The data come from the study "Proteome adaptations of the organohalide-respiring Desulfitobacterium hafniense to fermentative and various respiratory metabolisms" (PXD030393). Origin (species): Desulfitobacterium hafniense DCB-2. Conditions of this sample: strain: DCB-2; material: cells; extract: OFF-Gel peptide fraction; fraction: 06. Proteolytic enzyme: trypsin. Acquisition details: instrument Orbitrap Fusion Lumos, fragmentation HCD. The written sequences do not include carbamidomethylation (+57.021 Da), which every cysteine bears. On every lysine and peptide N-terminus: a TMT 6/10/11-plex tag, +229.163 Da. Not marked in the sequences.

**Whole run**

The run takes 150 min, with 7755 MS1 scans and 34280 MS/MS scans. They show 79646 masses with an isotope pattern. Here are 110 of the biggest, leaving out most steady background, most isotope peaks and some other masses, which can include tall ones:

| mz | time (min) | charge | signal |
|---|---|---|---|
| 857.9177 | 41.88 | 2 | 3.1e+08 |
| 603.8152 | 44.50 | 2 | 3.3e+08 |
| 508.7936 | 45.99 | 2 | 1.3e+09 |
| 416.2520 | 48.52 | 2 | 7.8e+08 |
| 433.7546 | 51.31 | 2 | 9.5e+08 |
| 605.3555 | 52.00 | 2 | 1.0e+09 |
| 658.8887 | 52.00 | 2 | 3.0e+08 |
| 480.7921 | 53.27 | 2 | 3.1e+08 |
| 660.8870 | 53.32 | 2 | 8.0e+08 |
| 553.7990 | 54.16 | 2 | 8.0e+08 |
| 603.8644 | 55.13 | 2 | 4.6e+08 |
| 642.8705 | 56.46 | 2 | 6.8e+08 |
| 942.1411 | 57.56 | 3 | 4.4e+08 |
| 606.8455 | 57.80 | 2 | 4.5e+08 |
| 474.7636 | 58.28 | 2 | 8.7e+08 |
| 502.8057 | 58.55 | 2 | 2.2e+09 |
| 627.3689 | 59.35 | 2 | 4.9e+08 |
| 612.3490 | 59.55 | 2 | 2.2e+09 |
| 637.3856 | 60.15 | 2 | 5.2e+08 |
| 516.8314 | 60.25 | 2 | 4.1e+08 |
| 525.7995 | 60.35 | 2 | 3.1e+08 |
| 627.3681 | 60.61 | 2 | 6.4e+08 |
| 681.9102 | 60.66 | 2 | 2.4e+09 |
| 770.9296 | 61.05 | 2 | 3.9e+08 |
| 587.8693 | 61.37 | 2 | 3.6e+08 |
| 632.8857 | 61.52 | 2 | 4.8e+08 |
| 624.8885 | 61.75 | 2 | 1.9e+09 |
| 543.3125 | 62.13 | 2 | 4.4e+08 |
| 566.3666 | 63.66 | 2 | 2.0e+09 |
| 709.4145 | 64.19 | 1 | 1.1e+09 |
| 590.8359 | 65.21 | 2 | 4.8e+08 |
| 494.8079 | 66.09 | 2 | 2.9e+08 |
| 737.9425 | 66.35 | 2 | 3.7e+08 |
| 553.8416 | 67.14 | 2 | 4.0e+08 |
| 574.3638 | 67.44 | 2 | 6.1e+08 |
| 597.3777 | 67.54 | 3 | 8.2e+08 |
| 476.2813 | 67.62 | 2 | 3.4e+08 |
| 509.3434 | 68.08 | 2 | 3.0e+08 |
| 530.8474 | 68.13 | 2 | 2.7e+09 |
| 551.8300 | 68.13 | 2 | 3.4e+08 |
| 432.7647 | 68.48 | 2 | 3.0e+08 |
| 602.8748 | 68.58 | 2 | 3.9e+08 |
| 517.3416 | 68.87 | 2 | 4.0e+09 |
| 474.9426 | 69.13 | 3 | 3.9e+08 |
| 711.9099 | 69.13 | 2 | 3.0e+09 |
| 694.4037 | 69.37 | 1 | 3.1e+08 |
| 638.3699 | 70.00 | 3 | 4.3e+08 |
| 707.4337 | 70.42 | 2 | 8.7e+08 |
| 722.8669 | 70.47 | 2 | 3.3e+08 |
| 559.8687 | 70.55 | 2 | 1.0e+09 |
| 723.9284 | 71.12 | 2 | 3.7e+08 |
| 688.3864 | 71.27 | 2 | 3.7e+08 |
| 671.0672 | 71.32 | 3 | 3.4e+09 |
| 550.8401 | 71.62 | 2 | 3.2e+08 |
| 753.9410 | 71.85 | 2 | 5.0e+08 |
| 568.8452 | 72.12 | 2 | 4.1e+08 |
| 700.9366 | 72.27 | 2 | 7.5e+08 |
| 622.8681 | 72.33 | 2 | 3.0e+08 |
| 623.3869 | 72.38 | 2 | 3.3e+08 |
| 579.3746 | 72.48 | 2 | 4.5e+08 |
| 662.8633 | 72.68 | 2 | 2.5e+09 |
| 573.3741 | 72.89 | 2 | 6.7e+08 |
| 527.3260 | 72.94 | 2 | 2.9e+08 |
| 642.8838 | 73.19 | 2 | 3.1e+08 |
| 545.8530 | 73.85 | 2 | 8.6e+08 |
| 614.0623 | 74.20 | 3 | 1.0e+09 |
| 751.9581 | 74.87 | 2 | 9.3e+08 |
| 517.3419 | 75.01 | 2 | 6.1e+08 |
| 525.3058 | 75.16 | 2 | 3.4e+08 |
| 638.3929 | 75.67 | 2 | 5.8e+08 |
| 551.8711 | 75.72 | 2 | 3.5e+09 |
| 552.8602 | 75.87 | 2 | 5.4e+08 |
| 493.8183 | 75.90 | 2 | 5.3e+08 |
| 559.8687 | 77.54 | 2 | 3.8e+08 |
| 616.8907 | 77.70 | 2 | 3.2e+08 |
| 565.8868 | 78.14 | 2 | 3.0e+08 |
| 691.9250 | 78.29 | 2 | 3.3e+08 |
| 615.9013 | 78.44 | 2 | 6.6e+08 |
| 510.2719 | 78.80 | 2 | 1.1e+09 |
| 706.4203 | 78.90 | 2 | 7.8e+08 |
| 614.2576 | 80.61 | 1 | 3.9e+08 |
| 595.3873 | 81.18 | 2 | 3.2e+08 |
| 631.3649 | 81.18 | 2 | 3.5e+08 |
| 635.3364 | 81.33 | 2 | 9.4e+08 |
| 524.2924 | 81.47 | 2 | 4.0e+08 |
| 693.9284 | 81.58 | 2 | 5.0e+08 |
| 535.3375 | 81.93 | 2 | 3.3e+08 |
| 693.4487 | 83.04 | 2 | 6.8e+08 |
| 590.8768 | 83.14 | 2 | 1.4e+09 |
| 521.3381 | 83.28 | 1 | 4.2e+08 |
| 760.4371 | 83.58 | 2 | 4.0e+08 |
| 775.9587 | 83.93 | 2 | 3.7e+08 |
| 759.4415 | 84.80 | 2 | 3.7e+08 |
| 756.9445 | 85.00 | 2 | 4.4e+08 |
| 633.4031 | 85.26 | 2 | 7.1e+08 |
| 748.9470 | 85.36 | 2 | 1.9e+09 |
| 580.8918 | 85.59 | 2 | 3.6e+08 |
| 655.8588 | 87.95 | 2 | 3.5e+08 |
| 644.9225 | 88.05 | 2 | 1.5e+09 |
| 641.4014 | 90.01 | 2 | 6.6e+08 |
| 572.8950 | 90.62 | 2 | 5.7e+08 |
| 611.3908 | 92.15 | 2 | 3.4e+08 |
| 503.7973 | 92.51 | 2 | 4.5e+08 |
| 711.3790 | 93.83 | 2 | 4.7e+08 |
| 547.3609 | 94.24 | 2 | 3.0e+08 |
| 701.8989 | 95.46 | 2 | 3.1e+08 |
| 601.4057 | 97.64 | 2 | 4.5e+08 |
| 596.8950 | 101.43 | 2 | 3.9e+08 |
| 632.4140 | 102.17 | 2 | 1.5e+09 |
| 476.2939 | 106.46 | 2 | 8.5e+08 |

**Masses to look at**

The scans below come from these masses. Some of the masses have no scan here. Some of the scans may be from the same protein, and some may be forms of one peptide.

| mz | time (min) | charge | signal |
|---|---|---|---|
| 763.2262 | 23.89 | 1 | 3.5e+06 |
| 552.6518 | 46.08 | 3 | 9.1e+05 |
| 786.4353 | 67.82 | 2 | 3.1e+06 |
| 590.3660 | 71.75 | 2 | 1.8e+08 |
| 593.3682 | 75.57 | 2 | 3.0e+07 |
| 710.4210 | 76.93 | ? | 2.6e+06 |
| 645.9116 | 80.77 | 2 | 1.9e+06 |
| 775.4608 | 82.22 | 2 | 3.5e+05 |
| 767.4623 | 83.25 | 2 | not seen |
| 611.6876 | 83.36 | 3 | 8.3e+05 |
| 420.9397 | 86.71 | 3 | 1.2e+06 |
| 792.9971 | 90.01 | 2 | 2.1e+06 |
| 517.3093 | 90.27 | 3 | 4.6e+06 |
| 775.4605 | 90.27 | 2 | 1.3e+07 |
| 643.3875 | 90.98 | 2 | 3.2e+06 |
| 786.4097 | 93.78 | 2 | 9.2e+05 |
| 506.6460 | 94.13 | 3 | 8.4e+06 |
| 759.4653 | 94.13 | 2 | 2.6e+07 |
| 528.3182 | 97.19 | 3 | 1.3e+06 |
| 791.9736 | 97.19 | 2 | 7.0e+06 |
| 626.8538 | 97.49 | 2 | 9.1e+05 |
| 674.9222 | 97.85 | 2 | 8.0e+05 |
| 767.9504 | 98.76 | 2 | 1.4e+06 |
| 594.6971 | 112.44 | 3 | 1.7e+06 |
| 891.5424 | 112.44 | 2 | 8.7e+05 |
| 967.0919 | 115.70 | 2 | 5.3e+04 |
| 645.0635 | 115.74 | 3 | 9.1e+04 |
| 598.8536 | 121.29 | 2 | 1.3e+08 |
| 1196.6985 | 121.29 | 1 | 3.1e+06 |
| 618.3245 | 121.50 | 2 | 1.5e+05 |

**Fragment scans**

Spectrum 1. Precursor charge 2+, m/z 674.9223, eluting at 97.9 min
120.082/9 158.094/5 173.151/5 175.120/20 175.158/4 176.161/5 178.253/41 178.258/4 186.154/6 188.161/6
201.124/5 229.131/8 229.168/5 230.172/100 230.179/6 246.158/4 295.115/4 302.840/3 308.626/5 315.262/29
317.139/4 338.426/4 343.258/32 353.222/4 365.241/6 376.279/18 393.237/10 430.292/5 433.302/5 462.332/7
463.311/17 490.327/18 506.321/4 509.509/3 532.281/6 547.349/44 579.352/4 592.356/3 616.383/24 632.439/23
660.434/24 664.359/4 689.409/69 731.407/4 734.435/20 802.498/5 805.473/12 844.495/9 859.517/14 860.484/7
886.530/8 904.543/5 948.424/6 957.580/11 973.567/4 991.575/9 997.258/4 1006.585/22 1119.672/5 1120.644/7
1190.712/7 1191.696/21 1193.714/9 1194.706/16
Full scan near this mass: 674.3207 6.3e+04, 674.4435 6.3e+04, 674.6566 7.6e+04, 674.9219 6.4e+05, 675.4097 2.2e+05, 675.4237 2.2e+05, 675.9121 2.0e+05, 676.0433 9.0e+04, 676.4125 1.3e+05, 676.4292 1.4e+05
Fragment matches:
- imm. F, 120.082
- tag ion, 230.172
- a1, 315.262
- b1, 343.258
- y1, 376.279
- y5-17^2+, 393.237
- a2, 462.332
- y2, 463.311
- b2, 490.327
- b3, 547.349
- y3, 592.356
- a4, 632.439
- b4, 660.434
- y4, 689.409
- y5, 802.498
- y6, 859.517
- b6, 886.530
- b7, 973.567
- y7, 1006.585
Assignment: LFGLPESK
Reliability: high, 99%
Source protein: Delta-aminolevulinic acid dehydratase (Dhaf_3351, B8G2L9)

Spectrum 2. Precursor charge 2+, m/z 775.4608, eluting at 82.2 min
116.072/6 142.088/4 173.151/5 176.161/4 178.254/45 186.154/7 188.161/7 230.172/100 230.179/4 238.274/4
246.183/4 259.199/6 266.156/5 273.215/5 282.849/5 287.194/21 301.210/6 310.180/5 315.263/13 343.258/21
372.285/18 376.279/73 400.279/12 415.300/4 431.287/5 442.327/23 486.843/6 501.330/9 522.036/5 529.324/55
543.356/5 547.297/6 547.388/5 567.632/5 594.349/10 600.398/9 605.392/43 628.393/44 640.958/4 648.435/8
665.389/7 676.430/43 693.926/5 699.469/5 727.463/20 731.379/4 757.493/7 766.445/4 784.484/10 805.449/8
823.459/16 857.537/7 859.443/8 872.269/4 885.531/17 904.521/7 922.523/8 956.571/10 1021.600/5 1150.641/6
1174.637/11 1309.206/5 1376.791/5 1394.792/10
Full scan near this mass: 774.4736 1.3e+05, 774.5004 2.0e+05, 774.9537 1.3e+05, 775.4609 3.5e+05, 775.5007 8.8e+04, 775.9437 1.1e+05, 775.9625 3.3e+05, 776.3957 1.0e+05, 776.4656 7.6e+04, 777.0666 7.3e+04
Fragment matches:
- tag ion, 230.172
- a1, 259.199
- b1, 287.194
- a2, 372.285
- y1, 376.279
- b2, 400.279
- a3, 501.330
- b3, 529.324
- y2, 594.349
- a4, 600.398
- b4, 628.393
- y3, 665.389
- a5, 699.469
- b5, 727.463
- b6, 784.484
- y5-18, 805.449
- y5, 823.459
- a7, 857.537
- b7, 885.531
- y6-18, 904.521
- y6, 922.523
- b8, 956.571
- y7, 1021.600
- y8, 1150.641
- b9, 1174.637
Assignment: GIEVVGTAW(diox)K
Reliability: fairly high, 90%
Source protein: Corrinoid protein DSY3155 (DSY3155, Q24SP8)

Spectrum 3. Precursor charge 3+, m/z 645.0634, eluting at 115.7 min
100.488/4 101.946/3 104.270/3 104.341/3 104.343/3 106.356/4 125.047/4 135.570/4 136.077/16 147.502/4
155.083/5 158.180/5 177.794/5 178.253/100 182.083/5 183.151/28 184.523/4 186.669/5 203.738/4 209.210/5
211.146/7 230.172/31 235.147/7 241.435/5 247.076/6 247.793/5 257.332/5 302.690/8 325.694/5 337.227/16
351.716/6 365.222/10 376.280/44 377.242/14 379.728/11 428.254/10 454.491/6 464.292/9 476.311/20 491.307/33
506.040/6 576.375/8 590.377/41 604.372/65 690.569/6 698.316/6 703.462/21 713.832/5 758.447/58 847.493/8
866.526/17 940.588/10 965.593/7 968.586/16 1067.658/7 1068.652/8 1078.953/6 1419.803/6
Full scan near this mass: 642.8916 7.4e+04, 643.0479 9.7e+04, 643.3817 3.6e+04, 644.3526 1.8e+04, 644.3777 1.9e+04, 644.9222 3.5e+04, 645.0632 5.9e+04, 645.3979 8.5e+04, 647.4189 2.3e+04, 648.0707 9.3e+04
Fragment matches:
- imm. Y, 136.077
- PG internal, 155.083
- PI-28 internal, 183.151
- PI internal, 211.146
- tag ion, 230.172
- PGPI internal, 365.222
- y1, 376.280
- b1, 377.242
- PGPIV internal, 464.292
- b2, 476.311
- y2, 491.307
- a3, 576.375
- y3, 590.377
- b3, 604.372
- y4, 703.462
- b5, 758.447
- y5, 866.526
- a7, 940.588
- y6, 965.593
- b7, 968.586
- b8, 1067.658
- b8 M+1, 1068.652
Assignment: FVQPGPIVYIVDK
Reliability: high, 99%
Source protein: Carboxyl-terminal protease (Dhaf_4739, B8FYY2)

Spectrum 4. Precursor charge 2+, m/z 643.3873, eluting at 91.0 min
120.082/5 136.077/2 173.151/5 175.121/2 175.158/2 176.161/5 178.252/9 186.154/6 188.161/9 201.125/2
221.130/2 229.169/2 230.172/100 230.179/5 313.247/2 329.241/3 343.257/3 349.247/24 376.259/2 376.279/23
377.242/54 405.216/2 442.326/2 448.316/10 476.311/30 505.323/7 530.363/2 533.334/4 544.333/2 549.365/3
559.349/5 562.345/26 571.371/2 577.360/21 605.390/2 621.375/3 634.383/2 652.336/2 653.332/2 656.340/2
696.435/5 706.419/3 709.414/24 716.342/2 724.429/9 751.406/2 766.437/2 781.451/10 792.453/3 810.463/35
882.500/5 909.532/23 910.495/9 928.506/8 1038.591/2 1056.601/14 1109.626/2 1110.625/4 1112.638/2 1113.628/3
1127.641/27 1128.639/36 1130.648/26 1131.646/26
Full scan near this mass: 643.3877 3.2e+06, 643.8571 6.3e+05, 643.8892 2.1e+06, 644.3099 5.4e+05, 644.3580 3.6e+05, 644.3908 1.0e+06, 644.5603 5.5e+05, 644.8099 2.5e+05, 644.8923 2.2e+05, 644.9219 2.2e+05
Fragment matches:
- imm. F, 120.082
- VT internal, 201.125
- tag ion, 230.172
- a1, 349.247
- y1, 376.279
- b1, 377.242
- VTFG internal, 405.216
- a2, 448.316
- b2, 476.311
- y2, 505.323
- y3-18, 544.333
- a3, 549.365
- b3-18, 559.349
- y3, 562.345
- b3, 577.360
- prec-18^2+, 634.383
- a4, 696.435
- b4-18, 706.419
- y4, 709.414
- b4, 724.429
- b5, 781.451
- y5-18, 792.453
- y5, 810.463
- a6, 882.500
- y6, 909.532
- b6, 910.495
Assignment: FVTFGEK
Reliability: high, 99%
Source protein: Delta-aminolevulinic acid dehydratase (Dhaf_3351, B8G2L9)

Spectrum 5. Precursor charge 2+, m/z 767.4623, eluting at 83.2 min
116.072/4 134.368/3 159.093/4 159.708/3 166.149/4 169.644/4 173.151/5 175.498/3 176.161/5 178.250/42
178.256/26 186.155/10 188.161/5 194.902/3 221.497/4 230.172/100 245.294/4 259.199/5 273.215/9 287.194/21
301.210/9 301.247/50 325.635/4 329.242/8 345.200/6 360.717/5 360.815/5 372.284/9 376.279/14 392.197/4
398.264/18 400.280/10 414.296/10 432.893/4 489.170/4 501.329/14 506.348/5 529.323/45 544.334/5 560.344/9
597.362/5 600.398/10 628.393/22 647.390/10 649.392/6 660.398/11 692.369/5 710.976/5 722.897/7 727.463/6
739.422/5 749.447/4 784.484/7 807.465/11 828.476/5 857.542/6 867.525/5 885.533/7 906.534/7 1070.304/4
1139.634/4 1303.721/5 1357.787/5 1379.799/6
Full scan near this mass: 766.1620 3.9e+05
Compared with scan 2, this peptide measures about 16.00 Da lighter. Recurring here: that scan's b1, b2, b3, b4, b5, b6, b7 and y1. Shifted by that mass: that scan's y3 to 649.392, y5 to 807.465, y6 to 906.534.
Fragment matches:
- imm. W, 159.093
- tag ion, 230.172
- a1, 259.199
- b1, 287.194
- a2, 372.284
- y1, 376.279
- b2, 400.280
- a3, 501.329
- b3, 529.323
- y2-18, 560.344
- a4, 600.398
- b4, 628.393
- y3, 649.392
- b5, 727.463
- b6, 784.484
- y5, 807.465
- a7, 857.542
- b7-18, 867.525
- b7, 885.533
- y6, 906.534
Assignment: GIEVVGTAW(ox)K
Reliability: medium, 75%
Source protein: Corrinoid protein DSY3155 (DSY3155, Q24SP8), if the peptide is right

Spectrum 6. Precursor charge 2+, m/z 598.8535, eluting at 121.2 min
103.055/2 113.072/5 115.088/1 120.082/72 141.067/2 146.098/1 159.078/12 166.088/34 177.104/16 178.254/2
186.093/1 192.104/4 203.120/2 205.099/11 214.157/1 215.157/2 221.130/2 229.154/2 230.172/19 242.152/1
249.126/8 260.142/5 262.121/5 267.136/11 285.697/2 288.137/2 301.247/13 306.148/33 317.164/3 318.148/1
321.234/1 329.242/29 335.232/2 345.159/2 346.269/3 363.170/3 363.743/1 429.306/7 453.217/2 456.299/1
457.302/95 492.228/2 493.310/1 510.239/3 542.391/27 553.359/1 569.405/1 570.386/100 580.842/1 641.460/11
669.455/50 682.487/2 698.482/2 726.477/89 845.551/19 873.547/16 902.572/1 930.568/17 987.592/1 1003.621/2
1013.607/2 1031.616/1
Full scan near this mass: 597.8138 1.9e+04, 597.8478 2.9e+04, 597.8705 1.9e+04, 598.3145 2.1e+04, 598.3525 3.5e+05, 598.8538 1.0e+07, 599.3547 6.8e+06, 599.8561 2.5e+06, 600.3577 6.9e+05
Fragment matches:
- imm. F, 120.082
- GT-18 internal, 141.067
- GT internal, 159.078
- y1, 166.088
- GF-28 internal, 177.104
- GF internal, 205.099
- QL-28 internal, 214.157
- tag ion, 230.172
- QL internal, 242.152
- y2-18, 249.126
- GFG internal, 262.121
- y2, 267.136
- a1, 301.247
- y3-18, 306.148
- b1, 329.242
- GFGT internal, 363.170
- a2, 429.306
- y4-18, 453.217
- b2, 457.302
- y5-18, 510.239
- a3, 542.391
- b3-17, 553.359
- b3, 570.386
- a4, 641.460
- b4, 669.455
- a5, 698.482
- b5, 726.477
- a6, 845.551
- b6, 873.547
- a7, 902.572
- b7, 930.568
- a8, 1003.621
- b8-18, 1013.607
- b8, 1031.616
Assignment: VQLVGFGTF
Reliability: high, 99%
Source protein: Histone family protein DNA-binding protein (Dhaf_0135, B8FZC1)

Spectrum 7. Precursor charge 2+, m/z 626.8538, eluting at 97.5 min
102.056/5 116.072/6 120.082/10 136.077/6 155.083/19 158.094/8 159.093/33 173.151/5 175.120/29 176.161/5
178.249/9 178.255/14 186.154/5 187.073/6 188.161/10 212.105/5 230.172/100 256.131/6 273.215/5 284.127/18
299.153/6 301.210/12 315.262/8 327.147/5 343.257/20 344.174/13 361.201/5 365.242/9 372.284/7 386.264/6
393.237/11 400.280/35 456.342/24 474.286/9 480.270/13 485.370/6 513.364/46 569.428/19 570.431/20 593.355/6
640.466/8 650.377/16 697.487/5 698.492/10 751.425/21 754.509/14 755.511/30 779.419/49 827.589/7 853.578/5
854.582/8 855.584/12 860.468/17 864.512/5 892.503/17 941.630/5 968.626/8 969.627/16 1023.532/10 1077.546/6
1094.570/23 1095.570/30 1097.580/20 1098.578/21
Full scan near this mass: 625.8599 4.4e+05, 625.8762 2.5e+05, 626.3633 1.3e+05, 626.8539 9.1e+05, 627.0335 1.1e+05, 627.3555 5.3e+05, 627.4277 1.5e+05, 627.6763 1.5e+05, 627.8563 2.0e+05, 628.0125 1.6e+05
Fragment matches:
- imm. E, 102.056
- imm. Y, 136.077
- y1-17, 158.094
- imm. W, 159.093
- y1, 175.120
- tag ion, 230.172
- y2-17, 344.174
- y2, 361.201
- a1, 365.242
- b1, 393.237
- y3, 474.286
- b2, 480.270
- b3, 593.355
- b4, 650.377
- a5, 751.425
- b5, 779.419
- y7, 860.468
- a6, 864.512
- b6, 892.503
Assignment: YSLGELWR
Reliability: high, 99%
Source protein: SMC domain protein (Dhaf_0103, B8FY67)

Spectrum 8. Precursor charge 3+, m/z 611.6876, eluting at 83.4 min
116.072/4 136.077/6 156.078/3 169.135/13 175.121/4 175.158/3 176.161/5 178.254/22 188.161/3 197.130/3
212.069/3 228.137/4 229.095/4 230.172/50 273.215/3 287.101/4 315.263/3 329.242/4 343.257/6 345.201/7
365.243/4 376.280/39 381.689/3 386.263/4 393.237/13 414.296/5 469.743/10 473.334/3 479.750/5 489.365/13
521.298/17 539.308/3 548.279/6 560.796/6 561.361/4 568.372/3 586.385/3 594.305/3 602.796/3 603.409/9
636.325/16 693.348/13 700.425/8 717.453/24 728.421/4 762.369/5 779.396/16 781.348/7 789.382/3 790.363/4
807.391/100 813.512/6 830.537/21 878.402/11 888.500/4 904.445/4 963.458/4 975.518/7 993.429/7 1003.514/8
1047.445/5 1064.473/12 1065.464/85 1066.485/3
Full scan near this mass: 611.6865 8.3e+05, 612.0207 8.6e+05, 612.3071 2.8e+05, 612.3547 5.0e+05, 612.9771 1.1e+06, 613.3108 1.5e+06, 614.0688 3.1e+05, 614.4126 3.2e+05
Fragment matches:
- imm. Y, 136.077
- PV-28 internal, 169.135
- PV internal, 197.130
- IN internal, 228.137
- NN internal, 229.095
- tag ion, 230.172
- N(deam)GN internal, 287.101
- a1, 365.243
- y1, 376.280
- b1, 393.237
- y2, 489.365
- b2, 521.298
- y3-17, 586.385
- y3, 603.409
- b3, 636.325
- b4, 693.348
- y4-17, 700.425
- y4, 717.453
- a5, 779.396
- b5-18, 789.382
- b5-17, 790.363
- b5, 807.391
- y5-17, 813.512
- y5, 830.537
- b6, 904.445
- a7, 975.518
- b7, 1003.514
Assignment: YQN(deam)GNPVINNIK
Reliability: high, 99%
Source protein: SMC domain protein (Dhaf_0103, B8FY67)

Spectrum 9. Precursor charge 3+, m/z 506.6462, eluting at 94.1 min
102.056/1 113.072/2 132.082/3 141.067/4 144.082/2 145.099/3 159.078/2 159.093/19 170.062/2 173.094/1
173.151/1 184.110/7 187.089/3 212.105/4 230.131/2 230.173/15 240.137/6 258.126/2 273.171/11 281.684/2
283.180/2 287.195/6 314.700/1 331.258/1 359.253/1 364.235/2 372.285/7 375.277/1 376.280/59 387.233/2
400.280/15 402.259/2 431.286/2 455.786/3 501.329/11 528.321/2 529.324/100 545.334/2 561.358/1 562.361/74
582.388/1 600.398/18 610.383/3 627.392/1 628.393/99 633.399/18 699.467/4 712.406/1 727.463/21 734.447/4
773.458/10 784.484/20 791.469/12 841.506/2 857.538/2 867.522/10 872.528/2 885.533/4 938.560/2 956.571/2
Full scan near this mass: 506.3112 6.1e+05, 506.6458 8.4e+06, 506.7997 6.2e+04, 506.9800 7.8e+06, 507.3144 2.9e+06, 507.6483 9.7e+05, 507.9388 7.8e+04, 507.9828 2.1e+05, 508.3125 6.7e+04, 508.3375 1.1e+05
Against scan 2, the neutral mass is about 31.99 Da lighter. Recurring here: scan 2's b2, b3, b4, b5, b6, b7, b8 and y1. Moved by the same mass: scan 2's y2 to 562.361, y3 to 633.399, y5 to 791.469.
Fragment matches:
- imm. E, 102.056
- GT-18 internal, 141.067
- TA-28 internal, 145.099
- GT internal, 159.078
- imm. W, 159.093
- TA internal, 173.094
- AW-28 internal, 230.131
- tag ion, 230.173
- AW internal, 258.126
- y2-17^2+, 273.171
- y2^2+, 281.684
- b1, 287.195
- y1-17, 359.253
- a2, 372.285
- y1, 376.280
- y5-18^2+, 387.233
- b2, 400.280
- a3, 501.329
- b3, 529.324
- y2-17, 545.334
- y2, 562.361
- a4, 600.398
- b4-18, 610.383
- b4, 628.393
- y3, 633.399
- a5, 699.467
- b5, 727.463
- y4, 734.447
- y5-18, 773.458
- b6, 784.484
- y5, 791.469
- a7, 857.538
- b7-18, 867.522
- y6-18, 872.528
- b7, 885.533
- b8-18, 938.560
- b8, 956.571
Assignment: GIEVVGTAWK
Reliability: high, 99%
Source protein: Corrinoid protein DSY3155 (DSY3155, Q24SP8)

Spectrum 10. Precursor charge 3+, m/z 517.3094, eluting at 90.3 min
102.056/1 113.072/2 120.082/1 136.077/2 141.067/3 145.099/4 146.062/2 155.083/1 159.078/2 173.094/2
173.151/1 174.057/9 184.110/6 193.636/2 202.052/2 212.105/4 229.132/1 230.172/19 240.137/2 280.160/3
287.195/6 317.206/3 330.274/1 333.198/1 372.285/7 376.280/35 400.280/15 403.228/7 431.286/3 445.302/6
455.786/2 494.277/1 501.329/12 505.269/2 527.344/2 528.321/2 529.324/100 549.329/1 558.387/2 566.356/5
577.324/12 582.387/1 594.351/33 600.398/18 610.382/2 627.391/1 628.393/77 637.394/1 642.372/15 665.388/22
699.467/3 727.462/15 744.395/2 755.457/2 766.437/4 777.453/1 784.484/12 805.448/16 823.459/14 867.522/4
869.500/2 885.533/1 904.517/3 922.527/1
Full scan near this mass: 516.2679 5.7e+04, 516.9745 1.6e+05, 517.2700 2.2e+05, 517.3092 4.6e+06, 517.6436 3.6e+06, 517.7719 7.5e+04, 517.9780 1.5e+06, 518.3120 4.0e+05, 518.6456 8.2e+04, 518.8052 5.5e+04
Same neutral mass as scan 2, in a different charge state, but 8 min later. Shared peaks include that scan's b5, b6, b7, y1, y2, y3, y5 and y6.
Fragment matches:
- imm. E, 102.056
- GT-18 internal, 141.067
- TA-28 internal, 145.099
- TA-18 internal, 155.083
- GT internal, 159.078
- TA internal, 173.094
- tag ion, 230.172
- b1, 287.195
- y3^2+, 333.198
- a2, 372.285
- y1, 376.280
- b2, 400.280
- y5-18^2+, 403.228
- a3, 501.329
- b3, 529.324
- y2-17, 577.324
- y2, 594.351
- a4, 600.398
- b4-18, 610.382
- b4, 628.393
- y3, 665.388
- a5, 699.467
- b5, 727.462
- y4, 766.437
- b6, 784.484
- y5-18, 805.448
- y5, 823.459
- b7-18, 867.522
- b7, 885.533
- y6-18, 904.517
- y6, 922.527
Assignment: GIEVVGTAW(diox)K
Reliability: fairly high, 90%
Source protein: Corrinoid protein DSY3155 (DSY3155, Q24SP8)

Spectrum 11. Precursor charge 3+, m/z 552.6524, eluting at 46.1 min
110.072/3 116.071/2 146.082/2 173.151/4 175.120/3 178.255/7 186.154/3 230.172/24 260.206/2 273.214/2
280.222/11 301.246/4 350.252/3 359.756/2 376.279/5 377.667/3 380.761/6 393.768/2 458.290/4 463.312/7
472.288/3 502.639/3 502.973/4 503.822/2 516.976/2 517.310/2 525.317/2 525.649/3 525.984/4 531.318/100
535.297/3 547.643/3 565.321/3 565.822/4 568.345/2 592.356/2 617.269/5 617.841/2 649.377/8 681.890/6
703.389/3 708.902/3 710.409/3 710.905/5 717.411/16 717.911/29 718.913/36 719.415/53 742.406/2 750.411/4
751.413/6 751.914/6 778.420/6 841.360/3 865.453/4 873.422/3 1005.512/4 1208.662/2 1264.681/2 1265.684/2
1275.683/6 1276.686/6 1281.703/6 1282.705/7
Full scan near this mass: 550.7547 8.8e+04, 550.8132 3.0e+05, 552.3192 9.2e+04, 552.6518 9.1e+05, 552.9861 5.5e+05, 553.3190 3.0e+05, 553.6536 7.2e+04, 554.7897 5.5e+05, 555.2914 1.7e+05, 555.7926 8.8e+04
Fragment matches:
- tag ion, 230.172
- y1, 376.279
- y2, 463.312
- prec-64^3+, 531.318
- y3, 592.356
- y4, 649.377
- y5, 778.420
- y6, 865.453
- y8-64, 1005.512
Assignment: KGM(ox)SEGESK
Reliability: fairly high, 90%
Source protein: Corrinoid protein DSY3155 (DSY3155, Q24SP8)

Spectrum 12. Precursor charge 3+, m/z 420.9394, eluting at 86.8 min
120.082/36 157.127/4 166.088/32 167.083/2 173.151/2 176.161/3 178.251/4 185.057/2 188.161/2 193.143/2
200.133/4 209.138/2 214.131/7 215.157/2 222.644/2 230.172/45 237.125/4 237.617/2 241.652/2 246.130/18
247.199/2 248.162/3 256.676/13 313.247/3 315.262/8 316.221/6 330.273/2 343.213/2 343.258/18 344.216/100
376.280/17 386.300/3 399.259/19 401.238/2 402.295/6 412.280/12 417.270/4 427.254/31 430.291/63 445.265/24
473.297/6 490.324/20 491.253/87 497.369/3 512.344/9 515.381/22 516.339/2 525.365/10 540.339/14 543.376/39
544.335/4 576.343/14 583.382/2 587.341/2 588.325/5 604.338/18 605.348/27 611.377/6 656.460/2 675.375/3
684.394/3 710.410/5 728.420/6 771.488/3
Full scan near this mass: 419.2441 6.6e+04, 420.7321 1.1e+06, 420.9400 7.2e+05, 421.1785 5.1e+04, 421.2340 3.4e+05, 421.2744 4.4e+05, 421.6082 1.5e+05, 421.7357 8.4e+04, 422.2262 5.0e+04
Fragment matches:
- tag ion, 230.172
- a1, 315.262
- b1, 343.258
- y1, 376.280
- a2, 402.295
- b2-18, 412.280
- b2, 430.291
- y2-17, 473.297
- y2, 490.324
- a3, 515.381
- b3-18, 525.365
- b3, 543.376
- y3-18, 587.341
- y3-17, 588.325
- y3, 605.348
- b4, 656.460
- b5, 771.488
Assignment: ISLIDNK
Reliability: high, 99%
Source protein: O-antigen polymerase (Dhaf_4478, B8FWI1)

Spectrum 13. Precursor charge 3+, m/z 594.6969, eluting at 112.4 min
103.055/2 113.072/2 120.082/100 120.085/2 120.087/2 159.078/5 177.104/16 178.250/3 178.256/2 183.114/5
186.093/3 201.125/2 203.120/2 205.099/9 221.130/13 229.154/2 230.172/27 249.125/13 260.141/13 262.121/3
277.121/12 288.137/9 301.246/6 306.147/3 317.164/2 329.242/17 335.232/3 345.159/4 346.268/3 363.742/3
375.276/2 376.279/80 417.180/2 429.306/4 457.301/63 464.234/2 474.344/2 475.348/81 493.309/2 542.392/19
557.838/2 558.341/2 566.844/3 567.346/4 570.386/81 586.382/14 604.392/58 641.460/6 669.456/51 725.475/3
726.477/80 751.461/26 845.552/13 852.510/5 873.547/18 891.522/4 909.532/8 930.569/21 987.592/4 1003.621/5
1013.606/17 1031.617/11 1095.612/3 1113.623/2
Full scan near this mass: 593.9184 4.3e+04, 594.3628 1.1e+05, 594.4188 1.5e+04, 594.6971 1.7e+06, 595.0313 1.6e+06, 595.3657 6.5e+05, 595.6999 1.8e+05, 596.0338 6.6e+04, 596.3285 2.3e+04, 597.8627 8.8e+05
Compared with scan 6, the neutral mass is about 585.38 Da heavier. Recurring here: scan 6's b1, b2, b3, b4, b5, b6, b7 and b8. Shifted by that mass: scan 6's y1 to 751.461 (y4 here), y2 to 852.510 (y5 here).
Fragment matches:
- imm. F, 120.082
- GT internal, 159.078
- GF-28 internal, 177.104
- GF internal, 205.099
- TF-28 internal, 221.130
- tag ion, 230.172
- TF internal, 249.125
- GFG internal, 262.121
- FE internal, 277.121
- FGT-18 internal, 288.137
- a1, 301.246
- FGT internal, 306.147
- b1, 329.242
- y1, 376.279
- a2, 429.306
- b2, 457.301
- y2, 475.348
- a3, 542.392
- b3, 570.386
- y3-18, 586.382
- y3, 604.392
- a4, 641.460
- b4, 669.456
- b5, 726.477
- y4, 751.461
- a6, 845.552
- y5, 852.510
- b6, 873.547
- y6-18, 891.522
- y6, 909.532
- b7, 930.569
- a8, 1003.621
- b8-18, 1013.606
- b8, 1031.617
- y8-18, 1095.612
- y8, 1113.623
Assignment: VQLVGFGTFEVK
Reliability: high, 99%
Source protein: Histone family protein DNA-binding protein (Dhaf_0135, B8FZC1)

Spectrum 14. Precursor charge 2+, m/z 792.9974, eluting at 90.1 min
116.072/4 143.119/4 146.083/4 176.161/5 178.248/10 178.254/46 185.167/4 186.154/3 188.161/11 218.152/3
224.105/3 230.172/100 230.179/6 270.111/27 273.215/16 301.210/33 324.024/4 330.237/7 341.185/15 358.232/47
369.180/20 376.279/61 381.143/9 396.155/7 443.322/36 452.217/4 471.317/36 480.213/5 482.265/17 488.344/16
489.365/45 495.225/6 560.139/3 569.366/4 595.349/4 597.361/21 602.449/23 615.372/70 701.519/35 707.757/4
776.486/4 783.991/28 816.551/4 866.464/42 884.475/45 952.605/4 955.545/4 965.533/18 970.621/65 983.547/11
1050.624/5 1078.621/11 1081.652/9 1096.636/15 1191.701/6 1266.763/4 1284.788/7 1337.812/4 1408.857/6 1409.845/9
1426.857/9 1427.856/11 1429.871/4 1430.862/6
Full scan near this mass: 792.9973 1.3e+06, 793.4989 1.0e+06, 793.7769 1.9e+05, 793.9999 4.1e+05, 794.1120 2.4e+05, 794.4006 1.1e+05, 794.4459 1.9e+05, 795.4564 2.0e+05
Fragment matches: no assignments
Assignment: no confident match

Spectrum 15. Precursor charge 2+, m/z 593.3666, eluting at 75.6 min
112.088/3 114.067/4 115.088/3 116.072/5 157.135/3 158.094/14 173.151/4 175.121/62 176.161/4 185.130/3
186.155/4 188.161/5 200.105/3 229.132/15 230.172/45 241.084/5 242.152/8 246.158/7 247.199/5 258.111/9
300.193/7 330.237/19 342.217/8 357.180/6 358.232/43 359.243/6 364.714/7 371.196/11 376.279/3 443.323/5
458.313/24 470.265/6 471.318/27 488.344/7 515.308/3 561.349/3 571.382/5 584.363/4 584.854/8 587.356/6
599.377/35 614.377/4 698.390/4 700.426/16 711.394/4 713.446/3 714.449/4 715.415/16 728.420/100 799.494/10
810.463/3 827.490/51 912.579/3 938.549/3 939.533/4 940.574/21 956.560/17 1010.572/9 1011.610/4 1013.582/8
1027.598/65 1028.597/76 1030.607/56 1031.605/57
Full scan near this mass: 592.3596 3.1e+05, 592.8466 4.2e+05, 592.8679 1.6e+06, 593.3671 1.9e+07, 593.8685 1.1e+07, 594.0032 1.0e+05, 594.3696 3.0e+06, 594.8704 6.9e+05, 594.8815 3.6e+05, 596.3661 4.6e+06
Fragment matches:
- imm. R-17, 112.088
- LA-28 internal, 157.135
- y1-17, 158.094
- y1, 175.121
- LA internal, 185.130
- y2-17, 229.132
- tag ion, 230.172
- LQ internal, 242.152
- y2, 246.158
- QE internal, 258.111
- a1, 330.237
- y3-17, 342.217
- QEV internal, 357.180
- b1, 358.232
- y3, 359.243
- LQE internal, 371.196
- a2, 443.323
- y4, 458.313
- LQEV internal, 470.265
- b2, 471.318
- a3, 571.382
- prec-18^2+, 584.363
- prec-17^2+, 584.854
- y5, 587.356
- b3, 599.377
- y6-17, 698.390
- a4, 700.426
- b4-17, 711.394
- y6, 715.415
- b4, 728.420
- a5, 799.494
- b5-17, 810.463
- b5, 827.490
- a6, 912.579
- b6, 940.574
- b7, 1011.610
Assignment: QLQEVLAR
Reliability: high, 99%
Source protein: ATP synthase gamma chain (atpG, B8FZ35)

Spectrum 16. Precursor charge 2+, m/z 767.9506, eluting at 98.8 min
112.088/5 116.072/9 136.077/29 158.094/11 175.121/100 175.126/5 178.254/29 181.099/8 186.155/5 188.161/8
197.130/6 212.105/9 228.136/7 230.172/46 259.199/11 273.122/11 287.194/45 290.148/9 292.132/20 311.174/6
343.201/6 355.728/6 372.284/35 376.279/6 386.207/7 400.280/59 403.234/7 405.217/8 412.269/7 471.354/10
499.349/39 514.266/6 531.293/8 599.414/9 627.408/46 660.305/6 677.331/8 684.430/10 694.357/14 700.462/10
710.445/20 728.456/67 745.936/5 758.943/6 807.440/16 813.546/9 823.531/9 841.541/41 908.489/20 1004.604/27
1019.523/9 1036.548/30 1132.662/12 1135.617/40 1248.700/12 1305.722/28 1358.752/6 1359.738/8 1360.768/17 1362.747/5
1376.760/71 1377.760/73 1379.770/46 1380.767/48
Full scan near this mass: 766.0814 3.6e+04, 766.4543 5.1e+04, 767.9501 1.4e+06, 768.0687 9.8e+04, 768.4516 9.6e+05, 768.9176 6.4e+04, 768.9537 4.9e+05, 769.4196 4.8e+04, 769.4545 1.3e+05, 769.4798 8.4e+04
Fragment matches:
- imm. R-17, 112.088
- imm. Y, 136.077
- y1-17, 158.094
- y1, 175.121
- VQ internal, 228.136
- tag ion, 230.172
- a1, 259.199
- y2-17, 273.122
- b1, 287.194
- y2, 290.148
- YQ internal, 292.132
- QTI internal, 343.201
- a2, 372.284
- y3-17, 386.207
- b2, 400.280
- y3, 403.234
- IYQ internal, 405.217
- a3, 471.354
- b3, 499.349
- y4-17, 514.266
- y4, 531.293
- a4, 599.414
- b4, 627.408
- y5-17, 677.331
- y5, 694.357
- a5, 700.462
- b5-18, 710.445
- b5, 728.456
- prec-18^2+, 758.943
- y6, 807.440
- a6, 813.546
- b6-18, 823.531
- b6, 841.541
- y7, 908.489
- b7, 1004.604
- y8-17, 1019.523
- y8, 1036.548
- b8, 1132.662
- y9, 1135.617
- y10, 1248.700
- b10, 1360.768
Assignment: GIVQTIYQLDR
Reliability: high, 99%
Source protein: Carboxyl-terminal protease (Dhaf_4739, B8FYY2)

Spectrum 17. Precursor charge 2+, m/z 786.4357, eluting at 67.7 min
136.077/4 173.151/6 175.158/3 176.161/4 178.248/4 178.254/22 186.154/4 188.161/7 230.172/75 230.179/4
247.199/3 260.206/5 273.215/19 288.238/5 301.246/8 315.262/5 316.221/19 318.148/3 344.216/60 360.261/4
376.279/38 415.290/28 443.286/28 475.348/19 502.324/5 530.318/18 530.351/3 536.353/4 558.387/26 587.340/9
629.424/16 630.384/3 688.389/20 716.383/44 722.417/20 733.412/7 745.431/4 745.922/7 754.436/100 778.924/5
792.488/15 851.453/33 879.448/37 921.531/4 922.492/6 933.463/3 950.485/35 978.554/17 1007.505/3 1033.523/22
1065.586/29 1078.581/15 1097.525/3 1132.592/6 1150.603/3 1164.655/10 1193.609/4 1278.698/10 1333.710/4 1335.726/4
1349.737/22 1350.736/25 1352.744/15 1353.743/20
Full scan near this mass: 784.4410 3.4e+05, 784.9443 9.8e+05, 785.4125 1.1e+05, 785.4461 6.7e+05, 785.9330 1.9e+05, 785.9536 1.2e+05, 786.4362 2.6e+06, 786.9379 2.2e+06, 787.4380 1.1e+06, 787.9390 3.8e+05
Fragment matches:
- imm. Y, 136.077
- tag ion, 230.172
- a1, 316.221
- b1, 344.216
- y1, 376.279
- a2, 415.290
- b2, 443.286
- y2, 475.348
- a3, 502.324
- b3, 530.318
- y3-64, 558.387
- b4, 587.340
- y4-64, 629.424
- a5, 688.389
- b5, 716.383
- prec-64^2+, 754.436
- y5-64, 792.488
- a6, 851.453
- b6, 879.448
- y6-64, 921.531
- a7, 922.492
- b7-17, 933.463
- b7, 950.485
- y7-64, 978.554
- b8-64, 1033.523
- y8-64, 1065.586
- b8, 1097.525
- b9-64, 1132.592
- y9-64, 1164.655
Assignment: NVSGEYAM(ox)VK
Reliability: high, 99%
Source protein: Delta-aminolevulinic acid dehydratase (Dhaf_3351, B8G2L9)

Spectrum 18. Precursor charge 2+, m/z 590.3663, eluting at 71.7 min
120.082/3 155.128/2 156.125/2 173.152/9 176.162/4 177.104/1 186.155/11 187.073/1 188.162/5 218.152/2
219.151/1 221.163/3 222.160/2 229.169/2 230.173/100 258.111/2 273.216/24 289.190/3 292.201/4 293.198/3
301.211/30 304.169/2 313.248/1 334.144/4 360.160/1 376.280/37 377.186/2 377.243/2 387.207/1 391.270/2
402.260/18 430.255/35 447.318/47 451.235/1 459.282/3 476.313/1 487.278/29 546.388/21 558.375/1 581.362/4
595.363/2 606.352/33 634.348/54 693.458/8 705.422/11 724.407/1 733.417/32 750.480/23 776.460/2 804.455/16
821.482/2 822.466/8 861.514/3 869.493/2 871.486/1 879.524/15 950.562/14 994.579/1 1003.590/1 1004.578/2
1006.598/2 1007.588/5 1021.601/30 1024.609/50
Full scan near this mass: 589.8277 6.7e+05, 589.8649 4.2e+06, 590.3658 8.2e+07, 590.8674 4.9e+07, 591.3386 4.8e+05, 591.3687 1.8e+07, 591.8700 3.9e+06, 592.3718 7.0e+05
Fragment matches:
- imm. F, 120.082
- EG internal, 187.073
- tag ion, 230.173
- a1, 273.216
- b1, 301.211
- GFV internal, 304.169
- EGF internal, 334.144
- y1, 376.280
- a2, 402.260
- b2, 430.255
- y2, 447.318
- a3, 459.282
- b3, 487.278
- y3, 546.388
- prec-18^2+, 581.362
- a4, 606.352
- b4, 634.348
- y4, 693.458
- a5, 705.422
- b5, 733.417
- y5, 750.480
- a6, 776.460
- b6, 804.455
- y6-18, 861.514
- y6, 879.524
Assignment: AEGFVAK
Reliability: high, 99%
Source protein: Corrinoid protein DSY3155 (DSY3155, Q24SP8)

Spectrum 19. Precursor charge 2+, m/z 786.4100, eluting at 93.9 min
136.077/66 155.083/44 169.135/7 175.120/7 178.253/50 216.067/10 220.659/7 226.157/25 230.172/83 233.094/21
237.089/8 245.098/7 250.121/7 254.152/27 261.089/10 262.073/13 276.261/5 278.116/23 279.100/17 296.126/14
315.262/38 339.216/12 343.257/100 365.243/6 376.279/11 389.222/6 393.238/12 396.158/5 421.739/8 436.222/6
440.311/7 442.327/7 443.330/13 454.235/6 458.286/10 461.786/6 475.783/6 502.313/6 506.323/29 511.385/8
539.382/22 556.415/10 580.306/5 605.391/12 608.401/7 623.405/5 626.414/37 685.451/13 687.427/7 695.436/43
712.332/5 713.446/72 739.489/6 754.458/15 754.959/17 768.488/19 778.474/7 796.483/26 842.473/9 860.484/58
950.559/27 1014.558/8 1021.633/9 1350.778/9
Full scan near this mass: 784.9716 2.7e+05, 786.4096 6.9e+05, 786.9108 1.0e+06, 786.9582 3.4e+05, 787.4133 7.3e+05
Fragment matches:
- imm. Y, 136.077
- PG internal, 155.083
- tag ion, 230.172
- M(ox)P internal, 245.098
- PGV internal, 254.152
- y2-18, 278.116
- y2-17, 279.100
- y2, 296.126
- a1, 315.262
- b1, 343.257
- b2, 440.311
- a3, 511.385
- b3, 539.382
- b4-18, 608.401
- b4, 626.414
- a5, 685.451
- b5-18, 695.436
- y6, 712.332
- b5, 713.446
- b6-64, 796.483
- b6-18, 842.473
- b6, 860.484
- b8-64, 950.559
- b8, 1014.558
Assignment: IPVSSM(ox)PGVYNY
Reliability: high, 99%
Source protein: Delta-aminolevulinic acid dehydratase (Dhaf_3351, B8G2L9)

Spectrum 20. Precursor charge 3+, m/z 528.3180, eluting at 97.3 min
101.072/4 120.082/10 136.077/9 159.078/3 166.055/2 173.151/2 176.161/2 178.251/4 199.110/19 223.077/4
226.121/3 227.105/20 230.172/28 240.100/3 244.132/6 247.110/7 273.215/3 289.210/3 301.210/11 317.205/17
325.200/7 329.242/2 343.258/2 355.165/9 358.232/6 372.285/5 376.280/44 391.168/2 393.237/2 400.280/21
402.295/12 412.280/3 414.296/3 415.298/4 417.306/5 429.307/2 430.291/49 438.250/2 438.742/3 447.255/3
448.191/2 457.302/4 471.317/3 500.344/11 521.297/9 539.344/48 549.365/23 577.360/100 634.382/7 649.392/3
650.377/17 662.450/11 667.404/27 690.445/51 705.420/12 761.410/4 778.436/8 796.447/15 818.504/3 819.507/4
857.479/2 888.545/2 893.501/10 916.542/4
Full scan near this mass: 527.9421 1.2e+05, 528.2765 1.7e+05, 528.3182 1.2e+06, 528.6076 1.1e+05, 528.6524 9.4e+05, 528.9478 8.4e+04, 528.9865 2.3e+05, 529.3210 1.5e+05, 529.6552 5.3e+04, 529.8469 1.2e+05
Fragment matches:
- imm. Q, 101.072
- imm. F, 120.082
- imm. Y, 136.077
- PE-28 internal, 199.110
- PE internal, 227.105
- tag ion, 230.172
- a1, 289.210
- b1, 317.205
- PEQ internal, 355.165
- y1, 376.280
- a2, 402.295
- b2-18, 412.280
- b2, 430.291
- y5-18^2+, 438.250
- y5-17^2+, 438.742
- y5^2+, 447.255
- y2, 539.344
- a3, 549.365
- b3, 577.360
- y3-18, 649.392
- y3-17, 650.377
- a4, 662.450
- y3, 667.404
- b4, 690.445
- y4-18, 778.436
- y4, 796.447
- a6, 888.545
- y5, 893.501
- b6, 916.542
Assignment: SLFLPEQYK
Reliability: high, 99%
Source protein: O-antigen polymerase (Dhaf_4478, B8FWI1)

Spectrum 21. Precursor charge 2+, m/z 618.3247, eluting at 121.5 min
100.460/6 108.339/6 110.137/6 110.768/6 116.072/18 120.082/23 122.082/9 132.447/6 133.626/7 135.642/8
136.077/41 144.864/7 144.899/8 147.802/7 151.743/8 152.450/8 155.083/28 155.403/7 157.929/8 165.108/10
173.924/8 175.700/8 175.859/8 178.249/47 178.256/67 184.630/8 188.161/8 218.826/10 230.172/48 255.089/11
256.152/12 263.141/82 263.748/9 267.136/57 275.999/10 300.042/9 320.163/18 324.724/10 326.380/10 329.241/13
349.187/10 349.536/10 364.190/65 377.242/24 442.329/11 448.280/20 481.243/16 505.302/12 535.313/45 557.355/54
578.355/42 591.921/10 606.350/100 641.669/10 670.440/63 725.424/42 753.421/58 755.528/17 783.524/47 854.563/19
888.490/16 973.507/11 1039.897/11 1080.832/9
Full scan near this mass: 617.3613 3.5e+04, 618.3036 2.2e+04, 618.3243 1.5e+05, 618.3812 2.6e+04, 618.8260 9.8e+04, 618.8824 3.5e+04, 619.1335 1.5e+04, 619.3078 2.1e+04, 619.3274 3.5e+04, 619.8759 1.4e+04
Fragment matches:
- imm. F, 120.082
- imm. Y, 136.077
- tag ion, 230.172
- y2, 263.141
- y3, 320.163
- b1, 377.242
- b2, 448.280
- b3, 535.313
- a4, 578.355
- b4, 606.350
- a5, 725.424
- b5, 753.421
- b7, 973.507
Assignment: FASAFYGPF
Reliability: high, 99%
Source protein: Delta-aminolevulinic acid dehydratase (Dhaf_3351, B8G2L9)

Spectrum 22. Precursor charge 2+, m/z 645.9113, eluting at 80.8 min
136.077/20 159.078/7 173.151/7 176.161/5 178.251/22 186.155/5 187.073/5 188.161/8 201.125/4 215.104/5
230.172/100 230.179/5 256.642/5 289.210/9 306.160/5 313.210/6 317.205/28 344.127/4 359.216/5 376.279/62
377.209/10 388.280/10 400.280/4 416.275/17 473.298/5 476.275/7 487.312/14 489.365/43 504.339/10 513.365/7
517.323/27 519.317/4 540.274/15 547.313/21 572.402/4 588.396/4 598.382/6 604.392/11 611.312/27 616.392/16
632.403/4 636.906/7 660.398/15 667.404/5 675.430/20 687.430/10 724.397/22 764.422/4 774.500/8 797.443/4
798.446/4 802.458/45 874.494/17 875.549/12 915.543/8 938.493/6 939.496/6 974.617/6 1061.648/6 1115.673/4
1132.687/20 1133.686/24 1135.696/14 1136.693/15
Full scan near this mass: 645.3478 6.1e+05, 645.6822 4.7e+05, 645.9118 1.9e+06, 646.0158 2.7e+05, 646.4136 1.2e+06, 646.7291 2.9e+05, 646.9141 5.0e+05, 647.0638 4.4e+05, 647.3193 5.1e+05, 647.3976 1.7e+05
Fragment matches:
- tag ion, 230.172
- a1, 289.210
- b1, 317.205
- y1, 376.279
- a2, 388.280
- b2, 416.275
- y2, 489.365
- b3, 517.323
- a4, 588.396
- b4-18, 598.382
- y3, 604.392
- b4, 616.392
- prec-18^2+, 636.906
- y4, 675.430
- b5, 687.430
- y5, 774.500
- b6, 802.458
- y6, 875.549
- b7, 915.543
- y7, 974.617
Assignment: SVTVADLK
Reliability: high, 99%
Source protein: Metal dependent phosphohydrolase (Dhaf_3619, B8FQU9)

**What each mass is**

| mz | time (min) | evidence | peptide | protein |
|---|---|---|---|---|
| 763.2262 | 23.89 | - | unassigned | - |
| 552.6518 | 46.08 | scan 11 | KGM(ox)SEGESK | DSY3155 |
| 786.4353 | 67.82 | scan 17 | NVSGEYAM(ox)VK | Delta-aminolevulinic acid dehydratase (B8G2L9) |
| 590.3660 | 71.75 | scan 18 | AEGFVAK | DSY3155 |
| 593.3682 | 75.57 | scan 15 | QLQEVLAR | atpG |
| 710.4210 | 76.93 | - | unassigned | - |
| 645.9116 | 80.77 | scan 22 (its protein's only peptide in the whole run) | SVTVADLK | Metal dependent phosphohydrolase (B8FQU9) (rests on one peptide) |
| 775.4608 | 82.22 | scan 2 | GIEVVGTAW(diox)K | DSY3155 |
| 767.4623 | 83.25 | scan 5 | GIEVVGTAW(ox)K (uncertain) | DSY3155, if the peptide is right |
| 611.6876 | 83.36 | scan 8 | YQN(deam)GNPVINNIK | SMC domain protein (B8FY67) |
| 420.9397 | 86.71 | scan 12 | ISLIDNK | O-antigen polymerase (B8FWI1) |
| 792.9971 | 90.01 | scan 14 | unassigned | - |
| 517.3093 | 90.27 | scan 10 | GIEVVGTAW(diox)K | DSY3155 |
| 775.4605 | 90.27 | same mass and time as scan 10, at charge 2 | GIEVVGTAW(diox)K | DSY3155 |
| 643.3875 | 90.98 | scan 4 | FVTFGEK | Delta-aminolevulinic acid dehydratase (B8G2L9) |
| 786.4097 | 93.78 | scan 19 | IPVSSM(ox)PGVYNY | Delta-aminolevulinic acid dehydratase (B8G2L9) |
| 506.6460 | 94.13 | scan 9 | GIEVVGTAWK | DSY3155 |
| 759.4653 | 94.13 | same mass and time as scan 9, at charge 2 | GIEVVGTAWK | DSY3155 |
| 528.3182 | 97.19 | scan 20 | SLFLPEQYK | O-antigen polymerase (B8FWI1) |
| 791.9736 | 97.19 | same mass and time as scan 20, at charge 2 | SLFLPEQYK | O-antigen polymerase (B8FWI1) |
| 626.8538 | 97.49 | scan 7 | YSLGELWR | SMC domain protein (B8FY67) |
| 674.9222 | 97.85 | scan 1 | LFGLPESK | Delta-aminolevulinic acid dehydratase (B8G2L9) |
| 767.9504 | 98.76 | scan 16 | GIVQTIYQLDR | Carboxyl-terminal protease (B8FYY2) |
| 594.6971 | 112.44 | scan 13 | VQLVGFGTFEVK | Histone family protein DNA-binding protein (B8FZC1) |
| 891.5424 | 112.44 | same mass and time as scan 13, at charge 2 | VQLVGFGTFEVK | Histone family protein DNA-binding protein (B8FZC1) |
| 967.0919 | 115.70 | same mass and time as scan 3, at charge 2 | FVQPGPIVYIVDK | Carboxyl-terminal protease (B8FYY2) |
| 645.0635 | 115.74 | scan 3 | FVQPGPIVYIVDK | Carboxyl-terminal protease (B8FYY2) |
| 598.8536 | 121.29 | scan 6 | VQLVGFGTF | Histone family protein DNA-binding protein (B8FZC1) |
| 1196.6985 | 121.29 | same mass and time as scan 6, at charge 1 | VQLVGFGTF | Histone family protein DNA-binding protein (B8FZC1) |
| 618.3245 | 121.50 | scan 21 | FASAFYGPF | Delta-aminolevulinic acid dehydratase (B8G2L9) |

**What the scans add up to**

- Scans 1, 4, 17, 19 and 21: 5 peptides of Delta-aminolevulinic acid dehydratase (Dhaf_3351, B8G2L9). These scans cover residues 35-41, 44-55, 77-84, 195-203 and 271-280 of its 326 residues.
- Scans 2, 9, 10, 11 and 18: 3 peptides of Corrinoid protein DSY3155 (DSY3155, Q24SP8). These scans cover residues 46-55, 85-93 and 133-139 of its 216 residues. Scan 5 may belong here too.
- Scans 3 and 16: 2 peptides of Carboxyl-terminal protease (Dhaf_4739, B8FYY2). These scans cover residues 256-268 and 322-332 of its 395 residues.
- Scans 6 and 13: 2 peptides of Histone family protein DNA-binding protein (Dhaf_0135, B8FZC1). These scans cover residues 42-53 of its 91 residues.
- Scans 7 and 8: 2 peptides of SMC domain protein (Dhaf_0103, B8FY67). These scans cover residues 138-149 and 379-386 of its 395 residues.
- Scans 12 and 20: 2 peptides of O-antigen polymerase (Dhaf_4478, B8FWI1). These scans cover residues 185-193 and 432-438 of its 608 residues.